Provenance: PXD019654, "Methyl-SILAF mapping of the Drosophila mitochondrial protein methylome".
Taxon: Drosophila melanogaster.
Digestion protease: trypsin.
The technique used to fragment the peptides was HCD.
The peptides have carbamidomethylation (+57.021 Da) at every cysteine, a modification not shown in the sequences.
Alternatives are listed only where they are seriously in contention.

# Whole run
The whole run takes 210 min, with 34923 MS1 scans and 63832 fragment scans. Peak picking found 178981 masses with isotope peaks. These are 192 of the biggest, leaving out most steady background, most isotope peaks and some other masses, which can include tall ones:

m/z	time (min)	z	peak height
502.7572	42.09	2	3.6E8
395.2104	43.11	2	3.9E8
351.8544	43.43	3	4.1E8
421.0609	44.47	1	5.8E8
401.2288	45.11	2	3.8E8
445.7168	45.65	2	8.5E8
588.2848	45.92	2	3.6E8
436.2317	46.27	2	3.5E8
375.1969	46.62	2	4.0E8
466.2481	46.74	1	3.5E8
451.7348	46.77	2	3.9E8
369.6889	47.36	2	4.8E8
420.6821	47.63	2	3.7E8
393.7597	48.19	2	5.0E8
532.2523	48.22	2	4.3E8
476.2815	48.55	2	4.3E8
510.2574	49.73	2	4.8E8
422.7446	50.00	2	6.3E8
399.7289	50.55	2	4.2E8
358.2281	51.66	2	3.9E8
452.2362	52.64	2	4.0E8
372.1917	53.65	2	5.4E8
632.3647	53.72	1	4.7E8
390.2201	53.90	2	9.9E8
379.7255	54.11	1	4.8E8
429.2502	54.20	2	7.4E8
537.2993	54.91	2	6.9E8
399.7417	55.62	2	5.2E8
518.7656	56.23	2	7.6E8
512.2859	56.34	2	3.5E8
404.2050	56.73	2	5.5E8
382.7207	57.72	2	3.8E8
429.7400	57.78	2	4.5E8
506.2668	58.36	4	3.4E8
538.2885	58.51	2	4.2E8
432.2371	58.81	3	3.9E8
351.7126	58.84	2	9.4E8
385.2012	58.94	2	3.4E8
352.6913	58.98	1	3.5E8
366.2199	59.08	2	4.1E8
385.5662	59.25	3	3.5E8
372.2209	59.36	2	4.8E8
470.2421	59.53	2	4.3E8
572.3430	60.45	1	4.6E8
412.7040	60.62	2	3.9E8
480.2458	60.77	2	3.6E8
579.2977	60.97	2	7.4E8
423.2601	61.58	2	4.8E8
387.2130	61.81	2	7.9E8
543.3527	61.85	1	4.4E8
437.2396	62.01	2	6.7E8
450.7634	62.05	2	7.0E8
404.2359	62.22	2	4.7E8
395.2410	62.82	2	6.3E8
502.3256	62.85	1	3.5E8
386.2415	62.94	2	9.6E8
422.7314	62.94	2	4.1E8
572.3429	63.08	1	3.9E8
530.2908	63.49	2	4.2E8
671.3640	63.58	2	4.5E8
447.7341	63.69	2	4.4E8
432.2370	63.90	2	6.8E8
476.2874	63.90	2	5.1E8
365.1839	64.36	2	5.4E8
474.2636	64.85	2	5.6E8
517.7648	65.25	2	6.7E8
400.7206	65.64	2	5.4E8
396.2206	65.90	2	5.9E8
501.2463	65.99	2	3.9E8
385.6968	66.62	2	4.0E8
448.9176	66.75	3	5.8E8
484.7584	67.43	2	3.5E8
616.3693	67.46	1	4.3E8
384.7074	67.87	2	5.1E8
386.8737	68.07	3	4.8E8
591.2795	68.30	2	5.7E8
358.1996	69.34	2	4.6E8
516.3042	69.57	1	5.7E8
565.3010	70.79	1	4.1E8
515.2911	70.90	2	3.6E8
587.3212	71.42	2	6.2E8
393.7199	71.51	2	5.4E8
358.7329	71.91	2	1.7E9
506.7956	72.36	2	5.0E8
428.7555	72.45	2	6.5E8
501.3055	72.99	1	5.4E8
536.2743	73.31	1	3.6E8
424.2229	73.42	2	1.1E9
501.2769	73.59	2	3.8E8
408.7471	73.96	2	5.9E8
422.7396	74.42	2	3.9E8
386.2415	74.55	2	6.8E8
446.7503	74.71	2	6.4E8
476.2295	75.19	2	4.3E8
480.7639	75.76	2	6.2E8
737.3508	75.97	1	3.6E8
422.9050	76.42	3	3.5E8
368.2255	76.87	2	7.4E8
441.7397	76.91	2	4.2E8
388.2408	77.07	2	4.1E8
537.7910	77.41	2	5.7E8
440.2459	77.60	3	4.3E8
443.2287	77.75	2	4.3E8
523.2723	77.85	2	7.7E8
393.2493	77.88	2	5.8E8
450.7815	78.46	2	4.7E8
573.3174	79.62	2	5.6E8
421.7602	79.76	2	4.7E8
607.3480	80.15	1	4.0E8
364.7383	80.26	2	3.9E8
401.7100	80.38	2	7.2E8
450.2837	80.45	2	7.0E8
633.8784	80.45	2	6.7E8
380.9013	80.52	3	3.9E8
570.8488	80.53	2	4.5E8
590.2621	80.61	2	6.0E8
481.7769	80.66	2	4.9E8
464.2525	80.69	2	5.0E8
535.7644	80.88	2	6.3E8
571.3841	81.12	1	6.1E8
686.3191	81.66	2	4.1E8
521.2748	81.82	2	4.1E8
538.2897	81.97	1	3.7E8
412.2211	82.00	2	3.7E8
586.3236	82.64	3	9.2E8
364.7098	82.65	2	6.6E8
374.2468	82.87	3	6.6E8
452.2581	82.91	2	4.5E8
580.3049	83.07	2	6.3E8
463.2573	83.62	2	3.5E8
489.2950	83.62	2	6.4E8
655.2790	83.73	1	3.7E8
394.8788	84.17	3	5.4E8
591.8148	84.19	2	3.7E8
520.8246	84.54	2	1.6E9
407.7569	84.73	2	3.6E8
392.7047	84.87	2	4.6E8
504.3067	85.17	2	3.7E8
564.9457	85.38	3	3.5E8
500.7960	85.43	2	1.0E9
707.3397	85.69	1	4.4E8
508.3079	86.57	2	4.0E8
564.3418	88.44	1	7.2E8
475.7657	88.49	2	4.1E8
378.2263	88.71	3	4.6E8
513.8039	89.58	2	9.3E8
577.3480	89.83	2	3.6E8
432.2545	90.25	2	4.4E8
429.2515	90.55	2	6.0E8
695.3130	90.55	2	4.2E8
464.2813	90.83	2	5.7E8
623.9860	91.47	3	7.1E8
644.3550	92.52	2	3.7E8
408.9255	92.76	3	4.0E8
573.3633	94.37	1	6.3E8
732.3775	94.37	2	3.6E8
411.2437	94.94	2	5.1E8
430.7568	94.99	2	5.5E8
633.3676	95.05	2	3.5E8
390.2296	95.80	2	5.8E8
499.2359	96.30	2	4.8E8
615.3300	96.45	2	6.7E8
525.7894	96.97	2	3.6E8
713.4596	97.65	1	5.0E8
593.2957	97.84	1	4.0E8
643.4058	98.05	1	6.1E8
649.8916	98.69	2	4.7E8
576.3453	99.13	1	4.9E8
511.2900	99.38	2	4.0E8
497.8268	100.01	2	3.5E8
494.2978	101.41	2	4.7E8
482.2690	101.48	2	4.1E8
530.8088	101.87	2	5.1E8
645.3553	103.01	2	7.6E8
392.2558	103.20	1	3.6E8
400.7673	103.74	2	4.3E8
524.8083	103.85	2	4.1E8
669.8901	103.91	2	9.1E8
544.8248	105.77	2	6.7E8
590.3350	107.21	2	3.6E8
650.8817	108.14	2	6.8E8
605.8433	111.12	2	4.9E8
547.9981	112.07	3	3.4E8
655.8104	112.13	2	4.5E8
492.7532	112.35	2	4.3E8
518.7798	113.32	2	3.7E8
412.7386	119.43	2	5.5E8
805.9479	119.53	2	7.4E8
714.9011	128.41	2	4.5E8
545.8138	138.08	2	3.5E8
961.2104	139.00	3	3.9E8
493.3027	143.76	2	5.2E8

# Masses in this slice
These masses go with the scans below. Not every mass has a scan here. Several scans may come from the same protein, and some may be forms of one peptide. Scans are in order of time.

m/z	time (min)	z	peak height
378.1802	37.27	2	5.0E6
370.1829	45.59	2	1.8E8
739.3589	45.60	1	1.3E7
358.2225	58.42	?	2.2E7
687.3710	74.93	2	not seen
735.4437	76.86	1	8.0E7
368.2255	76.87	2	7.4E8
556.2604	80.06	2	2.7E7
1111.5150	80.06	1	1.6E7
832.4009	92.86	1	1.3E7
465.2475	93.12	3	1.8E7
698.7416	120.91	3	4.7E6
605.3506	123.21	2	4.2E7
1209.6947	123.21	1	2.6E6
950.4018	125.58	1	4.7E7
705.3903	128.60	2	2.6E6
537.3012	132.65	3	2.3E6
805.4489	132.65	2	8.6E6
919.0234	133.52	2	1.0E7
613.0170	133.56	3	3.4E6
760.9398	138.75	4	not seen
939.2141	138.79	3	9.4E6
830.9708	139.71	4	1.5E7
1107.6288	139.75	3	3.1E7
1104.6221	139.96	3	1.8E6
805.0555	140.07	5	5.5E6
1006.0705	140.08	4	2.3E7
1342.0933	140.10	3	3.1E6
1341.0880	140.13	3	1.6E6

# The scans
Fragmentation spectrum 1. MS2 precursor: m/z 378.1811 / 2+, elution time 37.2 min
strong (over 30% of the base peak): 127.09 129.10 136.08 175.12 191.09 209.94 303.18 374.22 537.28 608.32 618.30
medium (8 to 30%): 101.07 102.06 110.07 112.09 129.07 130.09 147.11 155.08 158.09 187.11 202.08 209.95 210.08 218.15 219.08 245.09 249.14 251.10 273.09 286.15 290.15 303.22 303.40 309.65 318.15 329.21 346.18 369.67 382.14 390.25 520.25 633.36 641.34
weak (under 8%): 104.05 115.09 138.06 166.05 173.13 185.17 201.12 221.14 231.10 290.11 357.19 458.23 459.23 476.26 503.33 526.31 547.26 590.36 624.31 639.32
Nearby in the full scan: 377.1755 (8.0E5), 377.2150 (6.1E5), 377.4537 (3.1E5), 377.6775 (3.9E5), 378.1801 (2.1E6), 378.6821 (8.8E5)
Peak identities:
internal AG-CO 101.07
immonium M 104.05
immonium R-NH3 112.09
internal AG 129.07
immonium Y 136.08
b2-CH4SO 155.08
y1-NH3 158.09
y1 175.12
a2 191.09
b2 219.08
y3-NH3 286.15
y3 303.18
b3-CH4SO 318.15
parent-CH4SO(2+) 346.18
y4-NH3 357.19
parent-NH3(2+) 369.67
y4 374.22
b3 382.14
y5-NH3 520.25
y5 537.28
y6 608.32
Proposed peptide: M[+15.9949]AYAGAR
Assignment confidence: firm
Source protein: Malate dehydrogenase, mitochondrial (Mdh2, Q9VEB1)

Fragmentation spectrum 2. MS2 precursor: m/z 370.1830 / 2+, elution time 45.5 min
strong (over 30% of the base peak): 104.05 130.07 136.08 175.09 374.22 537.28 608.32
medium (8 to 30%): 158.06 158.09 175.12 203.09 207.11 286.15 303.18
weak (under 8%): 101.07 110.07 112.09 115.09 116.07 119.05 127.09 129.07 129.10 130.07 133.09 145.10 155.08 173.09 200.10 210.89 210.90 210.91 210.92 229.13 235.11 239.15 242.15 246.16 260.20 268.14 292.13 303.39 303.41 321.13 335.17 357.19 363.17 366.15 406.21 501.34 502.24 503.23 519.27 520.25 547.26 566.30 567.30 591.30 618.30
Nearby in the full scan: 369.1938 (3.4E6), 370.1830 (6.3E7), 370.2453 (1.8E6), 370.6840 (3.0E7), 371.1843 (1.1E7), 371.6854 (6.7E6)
Relative to scan 1, this peptide measures about 16.00 Da lighter. The peaks in common include scan 1's y1, y3, y4, y5 and y6. Moved by the same mass: that scan's b2 to 203.09, b3 to 366.15.
Peak identities:
internal AG-CO 101.07
immonium M 104.05
immonium R-NH3 112.09
internal AG 129.07
immonium Y 136.08
y1-NH3 158.09
a2 175.09
y1 175.12
internal AGA 200.10
b2 203.09
internal AY-CO 207.11
y2-NH3 229.13
internal AY 235.11
y2 246.16
y3-NH3 286.15
internal YAG 292.13
y3 303.18
y4-NH3 357.19
internal AYAG 363.17
b3 366.15
y4 374.22
y5-NH3 520.25
y5 537.28
y6-NH3 591.30
y6 608.32
Proposed peptide: MAYAGAR
Assignment confidence: firm
Source protein: Malate dehydrogenase, mitochondrial (Mdh2, Q9VEB1)

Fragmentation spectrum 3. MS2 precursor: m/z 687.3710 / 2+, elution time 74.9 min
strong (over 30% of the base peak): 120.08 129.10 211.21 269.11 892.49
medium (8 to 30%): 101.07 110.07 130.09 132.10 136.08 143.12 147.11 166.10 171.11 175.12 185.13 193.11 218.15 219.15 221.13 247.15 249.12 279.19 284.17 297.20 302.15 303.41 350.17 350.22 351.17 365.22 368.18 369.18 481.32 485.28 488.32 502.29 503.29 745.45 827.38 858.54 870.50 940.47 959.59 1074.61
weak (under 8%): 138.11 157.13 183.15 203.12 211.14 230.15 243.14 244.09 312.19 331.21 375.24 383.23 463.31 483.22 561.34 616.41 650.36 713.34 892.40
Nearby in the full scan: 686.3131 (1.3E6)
Peak identities:
immonium Q 101.07
y1 175.12
y3 375.24
y4 488.32
y5 616.41
y6 745.45
y7 858.54
y8 959.59
y9 1074.61
Proposed peptide: GNQDTIEKLTVR
Assignment confidence: good
Source protein: Malate dehydrogenase, mitochondrial (Mdh2, Q9VEB1)

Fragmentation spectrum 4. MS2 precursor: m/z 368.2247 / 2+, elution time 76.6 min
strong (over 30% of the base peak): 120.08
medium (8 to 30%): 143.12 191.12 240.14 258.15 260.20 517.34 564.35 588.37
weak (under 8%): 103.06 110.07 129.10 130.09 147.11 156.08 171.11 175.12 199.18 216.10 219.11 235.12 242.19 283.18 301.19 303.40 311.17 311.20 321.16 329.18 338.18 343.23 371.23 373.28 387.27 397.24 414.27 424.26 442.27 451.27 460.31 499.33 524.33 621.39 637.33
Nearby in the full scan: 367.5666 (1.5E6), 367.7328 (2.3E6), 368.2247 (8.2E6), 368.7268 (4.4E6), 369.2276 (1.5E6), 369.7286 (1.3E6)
Peak identities:
immonium F 120.08
y1-H2O 129.10
y1-NH3 130.09
y1 147.11
a2 191.12
internal AGS 216.10
b2 219.11
internal GSL-H2O 240.14
y2-H2O 242.19
internal GSL 258.15
y2 260.20
internal AGSL 329.18
internal GSLL 371.23
y3 373.28
y4 460.31
y5-H2O 499.33
y5 517.34
y6 588.37
Proposed peptide: FAGSLLK
Assignment confidence: firm
Source protein: Malate dehydrogenase, mitochondrial (Mdh2, Q9VEB1)

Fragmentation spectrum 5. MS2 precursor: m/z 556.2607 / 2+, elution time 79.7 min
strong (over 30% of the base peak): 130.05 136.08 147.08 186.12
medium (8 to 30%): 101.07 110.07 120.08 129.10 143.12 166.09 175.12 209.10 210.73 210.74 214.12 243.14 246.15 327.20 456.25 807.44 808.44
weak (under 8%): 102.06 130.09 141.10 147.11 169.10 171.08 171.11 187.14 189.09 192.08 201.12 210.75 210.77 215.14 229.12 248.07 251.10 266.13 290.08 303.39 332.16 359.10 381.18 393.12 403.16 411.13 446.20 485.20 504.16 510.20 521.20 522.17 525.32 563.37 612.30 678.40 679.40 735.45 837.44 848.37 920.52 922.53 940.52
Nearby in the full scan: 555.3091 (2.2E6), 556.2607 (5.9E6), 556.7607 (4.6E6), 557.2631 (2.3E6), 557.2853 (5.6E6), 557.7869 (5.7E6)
Peak identities:
immonium Q 101.07
immonium E 102.06
y1-NH3 130.05
immonium Y 136.08
y1 147.08
a2 186.12
b2 214.12
internal IE-CO 215.14
y2-NH3 229.12
internal IE 243.14
y2 246.15
internal CS 248.07
internal SY 251.10
internal EC 290.08
b3 327.20
internal CSY-H2O 393.12
internal IEC 403.16
internal CSY 411.13
b4 456.25
internal CSYV 510.20
b7-H2O 848.37
Proposed peptide: NVIECSYVQ
Assignment confidence: firm
Source protein: Malate dehydrogenase, mitochondrial (Mdh2, Q9VEB1)

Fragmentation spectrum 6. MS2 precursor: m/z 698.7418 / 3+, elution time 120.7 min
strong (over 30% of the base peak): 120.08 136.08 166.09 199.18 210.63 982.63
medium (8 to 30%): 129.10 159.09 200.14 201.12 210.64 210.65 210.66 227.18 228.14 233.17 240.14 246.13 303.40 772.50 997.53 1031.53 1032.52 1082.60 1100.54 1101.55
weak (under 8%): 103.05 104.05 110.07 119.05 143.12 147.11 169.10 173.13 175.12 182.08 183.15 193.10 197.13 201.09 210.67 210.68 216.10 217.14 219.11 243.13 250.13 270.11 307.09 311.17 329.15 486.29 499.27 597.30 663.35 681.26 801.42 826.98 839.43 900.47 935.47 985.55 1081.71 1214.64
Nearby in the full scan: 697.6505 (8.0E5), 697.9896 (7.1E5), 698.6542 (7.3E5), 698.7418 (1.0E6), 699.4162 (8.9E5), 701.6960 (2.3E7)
Peak identities:
y1-H2O 129.10
y1 147.11
a2 199.18
b2 227.18
y7 772.50
y15(2+) 826.98
y9 982.63
y10 1081.71
Proposed peptide: IITNPVNTCVPIAAEILKK
Assignment confidence: good
Source protein: Malate dehydrogenase, mitochondrial (Mdh2, Q9VEB1)

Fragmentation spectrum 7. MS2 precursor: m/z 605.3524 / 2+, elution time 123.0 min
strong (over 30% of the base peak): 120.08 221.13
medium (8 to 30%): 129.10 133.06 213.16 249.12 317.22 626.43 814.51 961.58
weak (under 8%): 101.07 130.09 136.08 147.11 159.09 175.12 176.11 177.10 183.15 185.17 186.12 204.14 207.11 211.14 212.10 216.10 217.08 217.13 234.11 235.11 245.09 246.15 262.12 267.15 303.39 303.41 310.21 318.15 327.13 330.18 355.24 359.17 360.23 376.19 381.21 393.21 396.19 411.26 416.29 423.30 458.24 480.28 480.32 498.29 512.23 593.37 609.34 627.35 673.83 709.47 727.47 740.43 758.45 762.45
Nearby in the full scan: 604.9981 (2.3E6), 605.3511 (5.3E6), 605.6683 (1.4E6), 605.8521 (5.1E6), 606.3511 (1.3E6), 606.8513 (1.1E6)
Peak identities:
immonium F 120.08
y1-H2O 129.10
y1-NH3 130.09
y1 147.11
internal PL-CO 183.15
internal LV-CO 185.17
y2-H2O 186.12
y2 204.14
internal FS-CO 207.11
internal PL 211.14
internal LV 213.16
a2 221.13
internal FS 235.11
b2 249.12
internal PLV 310.21
y3 317.22
y7-H2O(2+) 355.24
b3 396.19
internal TPLV 411.26
y4 416.29
internal PLVL 423.30
internal PLVLG 480.32
y6 626.43
y7-H2O 709.47
y7 727.47
y8 814.51
y9 961.58
Proposed peptide: TFFSTPLVLGK
Assignment confidence: firm
Source protein: Malate dehydrogenase, mitochondrial (Mdh2, Q9VEB1)

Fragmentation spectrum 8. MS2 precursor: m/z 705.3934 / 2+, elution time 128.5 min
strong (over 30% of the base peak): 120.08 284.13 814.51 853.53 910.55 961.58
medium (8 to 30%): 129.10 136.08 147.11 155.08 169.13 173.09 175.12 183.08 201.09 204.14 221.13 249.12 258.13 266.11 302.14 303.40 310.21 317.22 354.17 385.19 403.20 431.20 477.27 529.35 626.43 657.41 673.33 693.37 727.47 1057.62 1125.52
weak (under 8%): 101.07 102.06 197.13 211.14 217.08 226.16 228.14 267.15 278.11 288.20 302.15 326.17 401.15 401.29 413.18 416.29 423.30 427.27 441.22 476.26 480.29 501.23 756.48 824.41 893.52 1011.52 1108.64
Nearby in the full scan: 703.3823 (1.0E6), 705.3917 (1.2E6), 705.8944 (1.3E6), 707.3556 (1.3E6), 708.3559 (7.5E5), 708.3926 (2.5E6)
Against scan 7, this peptide measures about 200.08 Da heavier. Shared peaks include scan 7's y1, y2, y3, y4, y6, y7, y8 and y9.
Peak identities:
a1 102.06
immonium F 120.08
y1-H2O 129.10
y1 147.11
a2 173.09
b2-H2O 183.08
b2 201.09
y2 204.14
internal PL 211.14
internal TF-CO 221.13
internal TF 249.12
b3-H2O 284.13
b3 302.14
internal PLV 310.21
y3 317.22
y4 416.29
internal PLVL 423.30
b4-H2O 431.20
y6 626.43
y7 727.47
y8 814.51
y9 961.58
y10 1108.64
Proposed peptide: EATFFSTPLVLGK
Assignment confidence: firm
Source protein: Malate dehydrogenase, mitochondrial (Mdh2, Q9VEB1)

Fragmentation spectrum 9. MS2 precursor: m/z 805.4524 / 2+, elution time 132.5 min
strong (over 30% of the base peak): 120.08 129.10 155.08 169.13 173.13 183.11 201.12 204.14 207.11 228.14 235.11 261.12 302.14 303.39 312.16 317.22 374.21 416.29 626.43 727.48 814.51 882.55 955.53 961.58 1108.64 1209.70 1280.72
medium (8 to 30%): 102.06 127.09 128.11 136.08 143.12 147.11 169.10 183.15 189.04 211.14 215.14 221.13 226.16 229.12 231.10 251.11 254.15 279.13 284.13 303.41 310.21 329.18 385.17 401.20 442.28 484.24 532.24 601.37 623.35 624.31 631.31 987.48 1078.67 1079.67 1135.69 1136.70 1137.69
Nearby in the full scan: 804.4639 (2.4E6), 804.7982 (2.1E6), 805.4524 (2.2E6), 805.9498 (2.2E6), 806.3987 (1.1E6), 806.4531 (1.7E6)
Relative to scan 8, the neutral mass is about 200.12 Da heavier. The peaks in common include scan 8's y2, y3, y4, y6, y7, y8, y9 and y10. Moved by the same mass: that scan's b2 to 401.20 (b4 here).
Peak identities:
immonium E 102.06
immonium F 120.08
y1-H2O 129.10
y1 147.11
a2 173.13
b2-H2O 183.11
internal PL-CO 183.15
b2 201.12
y2 204.14
internal FS-CO 207.11
internal PL 211.14
internal TE 231.10
internal FS 235.11
internal TEA-H2O 284.13
internal TEA 302.14
internal PLV 310.21
b3-H2O 312.16
y3 317.22
b4 401.20
y4 416.29
b5-H2O 484.24
y6 626.43
b6-H2O 631.31
y7 727.48
y8 814.51
y9 961.58
y10 1108.64
y11 1209.70
y12 1280.72
Proposed peptide: VTEATFFSTPLVLGK
Assignment confidence: firm
Source protein: Malate dehydrogenase, mitochondrial (Mdh2, Q9VEB1)

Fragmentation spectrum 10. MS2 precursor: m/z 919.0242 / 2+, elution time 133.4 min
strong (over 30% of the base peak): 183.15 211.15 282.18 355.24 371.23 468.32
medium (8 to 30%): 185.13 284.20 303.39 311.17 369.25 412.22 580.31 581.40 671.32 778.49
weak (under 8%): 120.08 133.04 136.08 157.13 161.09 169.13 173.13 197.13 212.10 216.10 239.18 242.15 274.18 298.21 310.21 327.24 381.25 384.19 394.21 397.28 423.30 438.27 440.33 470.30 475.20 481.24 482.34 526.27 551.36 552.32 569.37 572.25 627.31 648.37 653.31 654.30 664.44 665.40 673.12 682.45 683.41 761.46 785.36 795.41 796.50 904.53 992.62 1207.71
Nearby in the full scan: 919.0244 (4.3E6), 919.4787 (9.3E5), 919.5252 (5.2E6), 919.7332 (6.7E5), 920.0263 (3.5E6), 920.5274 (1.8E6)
Peak identities:
immonium C(cam) 133.04
a2 157.13
y2 161.09
b2 185.13
y3 274.18
internal PIA 282.18
b3 284.20
internal AII 298.21
internal VPI 310.21
internal NPV 311.17
a4 327.24
b4 355.24
y4 371.23
internal VPIA 381.25
internal LVAI 397.28
internal TNPV 412.22
a5 440.33
b5 468.32
y5 470.30
internal VNTC 475.20
internal PVNTC 572.25
b6 581.40
b7-H2O 664.44
internal PVNTCV 671.32
b7 682.45
b8-H2O 778.49
b8 796.50
b10 992.62
b12 1207.71
Proposed peptide: ALVAIITNPVNTCVPIAA
Assignment confidence: firm
Source protein: Malate dehydrogenase, mitochondrial (Mdh2, Q9VEB1)

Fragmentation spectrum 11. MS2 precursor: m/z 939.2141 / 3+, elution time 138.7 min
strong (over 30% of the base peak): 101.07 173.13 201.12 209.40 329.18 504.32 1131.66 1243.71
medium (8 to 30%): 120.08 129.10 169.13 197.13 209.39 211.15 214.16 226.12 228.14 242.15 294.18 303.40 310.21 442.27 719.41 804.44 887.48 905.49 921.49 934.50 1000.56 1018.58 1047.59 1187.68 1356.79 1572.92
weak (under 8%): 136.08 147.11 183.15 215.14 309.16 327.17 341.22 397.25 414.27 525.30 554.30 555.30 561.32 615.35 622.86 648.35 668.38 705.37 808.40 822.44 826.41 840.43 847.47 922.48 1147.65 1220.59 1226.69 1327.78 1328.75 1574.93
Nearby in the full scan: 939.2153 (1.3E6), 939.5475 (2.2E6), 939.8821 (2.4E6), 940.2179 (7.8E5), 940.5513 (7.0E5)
Peak identities:
immonium Q 101.07
immonium F 120.08
y1-H2O 129.10
y1 147.11
internal PV-CO 169.13
a2 173.13
internal IP-CO 183.15
internal PV 197.13
b2 201.12
internal IP 211.15
internal QI-CO 214.16
internal TI 215.14
internal QP 226.12
internal VQ 228.14
internal QI 242.15
y2 294.18
internal IPV 310.21
b3 329.18
internal VQI 341.22
internal PVLS 397.25
a4 414.27
b4 442.27
y4 504.32
internal PVLSQ 525.30
internal PVIGGH 561.32
y5-NH3 615.35
y6 719.41
y7 847.47
y8 934.50
y9 1047.59
b23-H2O(2+) 1147.65
y23(2+) 1187.68
y11-NH3 1226.69
y11 1243.71
y12 1356.79
b16 1572.92
Proposed peptide: TVQIPVIGGHSGVTILPVLSQSQPLFK
Assignment confidence: good
Source protein: Malate dehydrogenase, mitochondrial (Mdh2, Q9VEB1)

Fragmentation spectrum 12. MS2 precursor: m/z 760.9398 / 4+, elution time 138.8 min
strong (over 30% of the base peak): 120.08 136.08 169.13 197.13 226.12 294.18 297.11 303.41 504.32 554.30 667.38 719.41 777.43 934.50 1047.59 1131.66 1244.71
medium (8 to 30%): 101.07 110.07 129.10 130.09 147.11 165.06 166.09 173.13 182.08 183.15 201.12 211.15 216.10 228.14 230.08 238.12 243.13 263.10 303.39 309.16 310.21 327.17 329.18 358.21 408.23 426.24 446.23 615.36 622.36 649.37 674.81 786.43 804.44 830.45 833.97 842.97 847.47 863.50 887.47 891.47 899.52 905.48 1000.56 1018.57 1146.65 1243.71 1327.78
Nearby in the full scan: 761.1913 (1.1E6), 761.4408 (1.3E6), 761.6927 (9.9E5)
Compared with scan 11, this peptide measures about 225.11 Da heavier. The peaks in common include that scan's y1, y2, y4, y6, y7, y8, y9 and y11. Shifted by that mass: scan 11's b2 to 426.24 (b4 here), b3 to 554.30 (b5 here), b4 to 667.38 (b6 here).
Peak identities:
immonium Q 101.07
immonium H 110.07
immonium F 120.08
y1-H2O 129.10
y1-NH3 130.09
y1 147.11
internal PV-CO 169.13
internal TV-CO 173.13
internal IP-CO 183.15
internal PV 197.13
internal TV 201.12
internal IP 211.15
internal SQ 216.10
b2 226.12
internal VQ 228.14
y2 294.18
b3-H2O 309.16
internal IPV 310.21
b3 327.17
internal QTV 329.18
internal PLF 358.21
b4-H2O 408.23
b4 426.24
y4 504.32
b5 554.30
y5-NH3 615.36
y11(2+) 622.36
b6-H2O 649.37
b6 667.38
y6 719.41
b16-H2O(2+) 777.43
b16(2+) 786.43
y7-NH3 830.45
b17-H2O(2+) 833.97
b17(2+) 842.97
y7 847.47
b8 863.50
b18(2+) 899.52
y8 934.50
y9 1047.59
y10 1146.65
y11 1243.71
y11 13C 1244.71
Proposed peptide: PQTVQIPVIGGHSGVTILPVLSQSQPLFK
Assignment confidence: firm
Source protein: Malate dehydrogenase, mitochondrial (Mdh2, Q9VEB1)

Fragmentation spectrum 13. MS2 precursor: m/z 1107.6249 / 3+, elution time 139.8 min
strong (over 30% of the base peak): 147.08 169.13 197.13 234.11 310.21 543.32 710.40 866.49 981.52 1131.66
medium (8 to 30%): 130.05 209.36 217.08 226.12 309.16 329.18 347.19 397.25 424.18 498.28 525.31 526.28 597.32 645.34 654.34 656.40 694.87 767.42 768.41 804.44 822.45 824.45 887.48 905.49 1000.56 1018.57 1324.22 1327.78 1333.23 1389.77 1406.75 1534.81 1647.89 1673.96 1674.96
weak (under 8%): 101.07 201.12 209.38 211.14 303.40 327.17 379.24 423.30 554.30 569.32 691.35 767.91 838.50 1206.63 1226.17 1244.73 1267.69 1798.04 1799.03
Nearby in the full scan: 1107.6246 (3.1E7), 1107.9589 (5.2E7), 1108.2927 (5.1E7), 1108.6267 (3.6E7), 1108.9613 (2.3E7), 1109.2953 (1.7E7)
Peak identities:
immonium Q 101.07
y1-NH3 130.05
y1 147.08
internal PV-CO 169.13
internal PV 197.13
internal TV 201.12
internal IP 211.14
y2-NH3 217.08
internal PQ 226.12
y2 234.11
internal PQT-H2O 309.16
internal IPV 310.21
internal PQT 327.17
y3-H2O 329.18
y3 347.19
internal PVLS 397.25
internal IPVI 423.30
a5 498.28
y5-H2O 525.31
b5 526.28
y5 543.32
internal PQTVQ 554.30
a6 569.32
b6 597.32
b13-H2O(2+) 645.34
b13(2+) 654.34
y6 656.40
b14-H2O(2+) 694.87
b7 710.40
b8 767.42
b15(2+) 767.91
b15(2+) 13C 768.41
b16(2+) 824.45
a9 838.50
b9 866.49
b10 981.52
b12 1206.63
b25(2+) 1226.17
b26-H2O(2+) 1267.69
b27-H2O(2+) 1324.22
b27(2+) 1333.23
b28(2+) 1389.77
b14 1406.75
b15 1534.81
b16 1647.89
y17 1673.96
y17 13C 1674.96
Proposed peptide: AFIGHALGVDPQTVQIPVIGGHSGVTILPVLSQ
Assignment confidence: firm
Source protein: Malate dehydrogenase, mitochondrial (Mdh2, Q9VEB1)

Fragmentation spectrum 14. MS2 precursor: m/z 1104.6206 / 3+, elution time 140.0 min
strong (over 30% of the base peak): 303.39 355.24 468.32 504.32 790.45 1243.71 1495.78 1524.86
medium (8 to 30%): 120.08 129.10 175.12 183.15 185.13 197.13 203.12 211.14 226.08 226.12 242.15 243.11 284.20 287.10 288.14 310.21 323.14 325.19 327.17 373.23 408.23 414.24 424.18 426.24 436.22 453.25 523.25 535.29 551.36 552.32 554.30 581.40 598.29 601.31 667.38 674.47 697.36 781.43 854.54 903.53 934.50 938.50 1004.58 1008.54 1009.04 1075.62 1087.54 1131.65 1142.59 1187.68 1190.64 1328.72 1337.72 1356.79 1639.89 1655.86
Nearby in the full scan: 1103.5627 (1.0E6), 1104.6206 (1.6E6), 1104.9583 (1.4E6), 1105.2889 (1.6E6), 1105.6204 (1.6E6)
Compared with scan 12, the neutral mass is about 271.11 Da heavier. Recurring here: scan 12's y4, y8 and y11. Moved by the same mass: that scan's b3 to 598.29 (b6 here), b4 to 697.36 (b7 here), b6 to 938.50 (b9 here).
Peak identities:
immonium F 120.08
a2 129.10
internal IPV 310.21
internal PQT 327.17
internal PQTV 426.24
y4 504.32
internal PQTVQ 554.30
b6 598.29
internal PQTVQI 667.38
b7 697.36
y8 934.50
b9 938.50
y19(2+) 1004.58
y23(2+) 1187.68
y11 1243.71
y12 1356.79
Proposed peptide: GVDPQTVQIPVIGGHSGVTILPVLSQSQPLFK
Assignment confidence: good
Source protein: Malate dehydrogenase, mitochondrial (Mdh2, Q9VEB1)

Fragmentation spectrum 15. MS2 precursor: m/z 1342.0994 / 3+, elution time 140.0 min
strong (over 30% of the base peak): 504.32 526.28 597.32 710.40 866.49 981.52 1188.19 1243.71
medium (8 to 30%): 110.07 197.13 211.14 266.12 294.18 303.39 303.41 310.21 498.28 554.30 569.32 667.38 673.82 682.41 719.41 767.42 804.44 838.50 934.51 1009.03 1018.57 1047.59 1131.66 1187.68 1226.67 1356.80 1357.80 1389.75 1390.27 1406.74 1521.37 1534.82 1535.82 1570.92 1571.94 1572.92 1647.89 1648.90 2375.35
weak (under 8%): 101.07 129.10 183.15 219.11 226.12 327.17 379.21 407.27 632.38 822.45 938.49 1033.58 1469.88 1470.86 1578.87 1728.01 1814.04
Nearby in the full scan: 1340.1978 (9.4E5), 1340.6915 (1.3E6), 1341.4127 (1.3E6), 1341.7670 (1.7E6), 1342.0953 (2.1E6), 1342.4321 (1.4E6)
Peak identities:
immonium Q 101.07
immonium H 110.07
y1-H2O 129.10
internal IP-CO 183.15
internal PV 197.13
internal IP 211.14
b2 219.11
internal PQ 226.12
internal GHA 266.12
y2 294.18
internal IPV 310.21
internal PQT 327.17
internal IGHA 379.21
y3 407.27
a5 498.28
y4 504.32
b5 526.28
internal PQTVQ 554.30
a6 569.32
b6 597.32
y5 632.38
internal PQTVQI 667.38
a7 682.41
b7 710.40
y6 719.41
b8 767.42
a9 838.50
b9 866.49
y8 934.51
b10 981.52
y9 1047.59
y23(2+) 1187.68
y23(2+) 13C 1188.19
y11 1243.71
y12 1356.80
y26(2+) 1357.80
b14 1406.74
y13 1469.88
y14 1570.92
b16 1647.89
b16 13C 1648.90
y17 1814.04
Proposed peptide: AFIGHALGVDPQTVQIPVIGGHSGVTILPVLSQSQPLFK via the M+3 peak
Assignment confidence: fair
Other contenders: AFIGHALGVDPQTVQ[+0.9840]IPVIGGHSGVTILPVLSQSQPLFK via the M+2 peak (speculative)
Source protein: Malate dehydrogenase, mitochondrial (Mdh2, Q9VEB1)

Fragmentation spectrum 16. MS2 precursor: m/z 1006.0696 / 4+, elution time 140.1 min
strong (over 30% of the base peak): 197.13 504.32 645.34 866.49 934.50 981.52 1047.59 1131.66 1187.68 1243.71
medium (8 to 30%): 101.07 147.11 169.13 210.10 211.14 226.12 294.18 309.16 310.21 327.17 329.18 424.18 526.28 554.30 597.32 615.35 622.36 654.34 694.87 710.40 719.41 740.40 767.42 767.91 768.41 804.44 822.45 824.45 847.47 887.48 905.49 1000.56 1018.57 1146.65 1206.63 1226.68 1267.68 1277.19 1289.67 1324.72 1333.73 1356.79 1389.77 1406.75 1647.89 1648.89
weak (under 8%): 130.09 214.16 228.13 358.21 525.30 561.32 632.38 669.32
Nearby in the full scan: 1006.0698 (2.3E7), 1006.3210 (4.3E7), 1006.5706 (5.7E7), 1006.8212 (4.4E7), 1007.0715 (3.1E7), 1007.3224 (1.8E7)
Compared with scan 13, the neutral mass is about 700.40 Da heavier. Shared peaks include that scan's b10, b12, b13(2+), b14, b15(2+), b16, b16(2+) and b28(2+). Moved by the same mass: scan 13's y1 to 847.47 (y7 here), y2 to 934.50 (y8 here), y3 to 1047.59 (y9 here), y5 to 1243.71 (y11 here), y6 to 1356.79 (y12 here).
Peak identities:
immonium Q 101.07
y1-NH3 130.09
y1 147.11
internal PV-CO 169.13
internal PV 197.13
internal IP 211.14
internal PQ 226.12
internal VQ 228.13
y2 294.18
internal PQT-H2O 309.16
internal IPV 310.21
internal PQT 327.17
internal QTV 329.18
internal PLF 358.21
y4 504.32
internal PVLSQ 525.30
b5 526.28
internal PQTVQ 554.30
internal PVIGGH 561.32
b6 597.32
y5-NH3 615.35
y11(2+) 622.36
y5 632.38
b13-H2O(2+) 645.34
b13(2+) 654.34
b14-H2O(2+) 694.87
b7 710.40
y6 719.41
b8 767.42
b15(2+) 767.91
b15(2+) 13C 768.41
b16(2+) 824.45
y7 847.47
b9 866.49
y8 934.50
b10 981.52
y9 1047.59
y10 1146.65
y23(2+) 1187.68
b12 1206.63
y11-NH3 1226.68
y11 1243.71
b26-H2O(2+) 1267.68
b13-H2O 1289.67
b27-NH3(2+) 1324.72
y12 1356.79
b28(2+) 1389.77
b14 1406.75
b16 1647.89
b16 13C 1648.89
Proposed peptide: AFIGHALGVDPQTVQIPVIGGHSGVTILPVLSQSQPLFK
Assignment confidence: firm
Source protein: Malate dehydrogenase, mitochondrial (Mdh2, Q9VEB1)

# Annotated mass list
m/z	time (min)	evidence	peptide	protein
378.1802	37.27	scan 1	M[+15.9949]AYAGAR	Mdh2
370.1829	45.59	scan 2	MAYAGAR	Mdh2
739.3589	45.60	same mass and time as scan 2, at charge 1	MAYAGAR	Mdh2
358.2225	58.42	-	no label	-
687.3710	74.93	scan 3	GNQDTIEKLTVR	Mdh2
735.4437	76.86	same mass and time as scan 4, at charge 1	FAGSLLK	Mdh2
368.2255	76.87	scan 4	FAGSLLK	Mdh2
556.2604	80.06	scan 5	NVIECSYVQ	Mdh2
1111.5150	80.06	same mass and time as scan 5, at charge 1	NVIECSYVQ	Mdh2
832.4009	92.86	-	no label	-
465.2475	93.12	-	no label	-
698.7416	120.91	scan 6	IITNPVNTCVPIAAEILKK	Mdh2
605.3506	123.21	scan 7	TFFSTPLVLGK	Mdh2
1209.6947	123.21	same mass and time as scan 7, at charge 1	TFFSTPLVLGK	Mdh2
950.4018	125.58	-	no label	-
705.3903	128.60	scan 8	EATFFSTPLVLGK	Mdh2
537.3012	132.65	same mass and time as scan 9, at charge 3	VTEATFFSTPLVLGK	Mdh2
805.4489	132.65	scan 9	VTEATFFSTPLVLGK	Mdh2
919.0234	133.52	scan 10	ALVAIITNPVNTCVPIAA	Mdh2
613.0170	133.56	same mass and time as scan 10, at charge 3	ALVAIITNPVNTCVPIAA	Mdh2
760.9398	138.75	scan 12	PQTVQIPVIGGHSGVTILPVLSQSQPLFK	Mdh2
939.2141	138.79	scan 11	TVQIPVIGGHSGVTILPVLSQSQPLFK	Mdh2
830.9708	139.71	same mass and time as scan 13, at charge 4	AFIGHALGVDPQTVQIPVIGGHSGVTILPVLSQ	Mdh2
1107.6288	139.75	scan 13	AFIGHALGVDPQTVQIPVIGGHSGVTILPVLSQ	Mdh2
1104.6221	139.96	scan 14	GVDPQTVQIPVIGGHSGVTILPVLSQSQPLFK	Mdh2
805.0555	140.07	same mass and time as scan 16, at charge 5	AFIGHALGVDPQTVQIPVIGGHSGVTILPVLSQSQPLFK	Mdh2
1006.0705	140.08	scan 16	AFIGHALGVDPQTVQIPVIGGHSGVTILPVLSQSQPLFK	Mdh2
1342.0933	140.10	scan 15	AFIGHALGVDPQTVQIPVIGGHSGVTILPVLSQSQPLFK via the M+3 peak (uncertain)	Mdh2
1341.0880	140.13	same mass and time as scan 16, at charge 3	AFIGHALGVDPQTVQIPVIGGHSGVTILPVLSQSQPLFK	Mdh2

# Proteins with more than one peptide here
- Scans 1, 2, 3, 4, 5, 6, 7, 8, 9, 10, 11, 12, 13, 14, 15 and 16: 14 peptides of Malate dehydrogenase, mitochondrial (Mdh2, Q9VEB1). These scans cover residues 135-157, 179-229, 251-264, 271-279 and 282-296 of its 336 residues.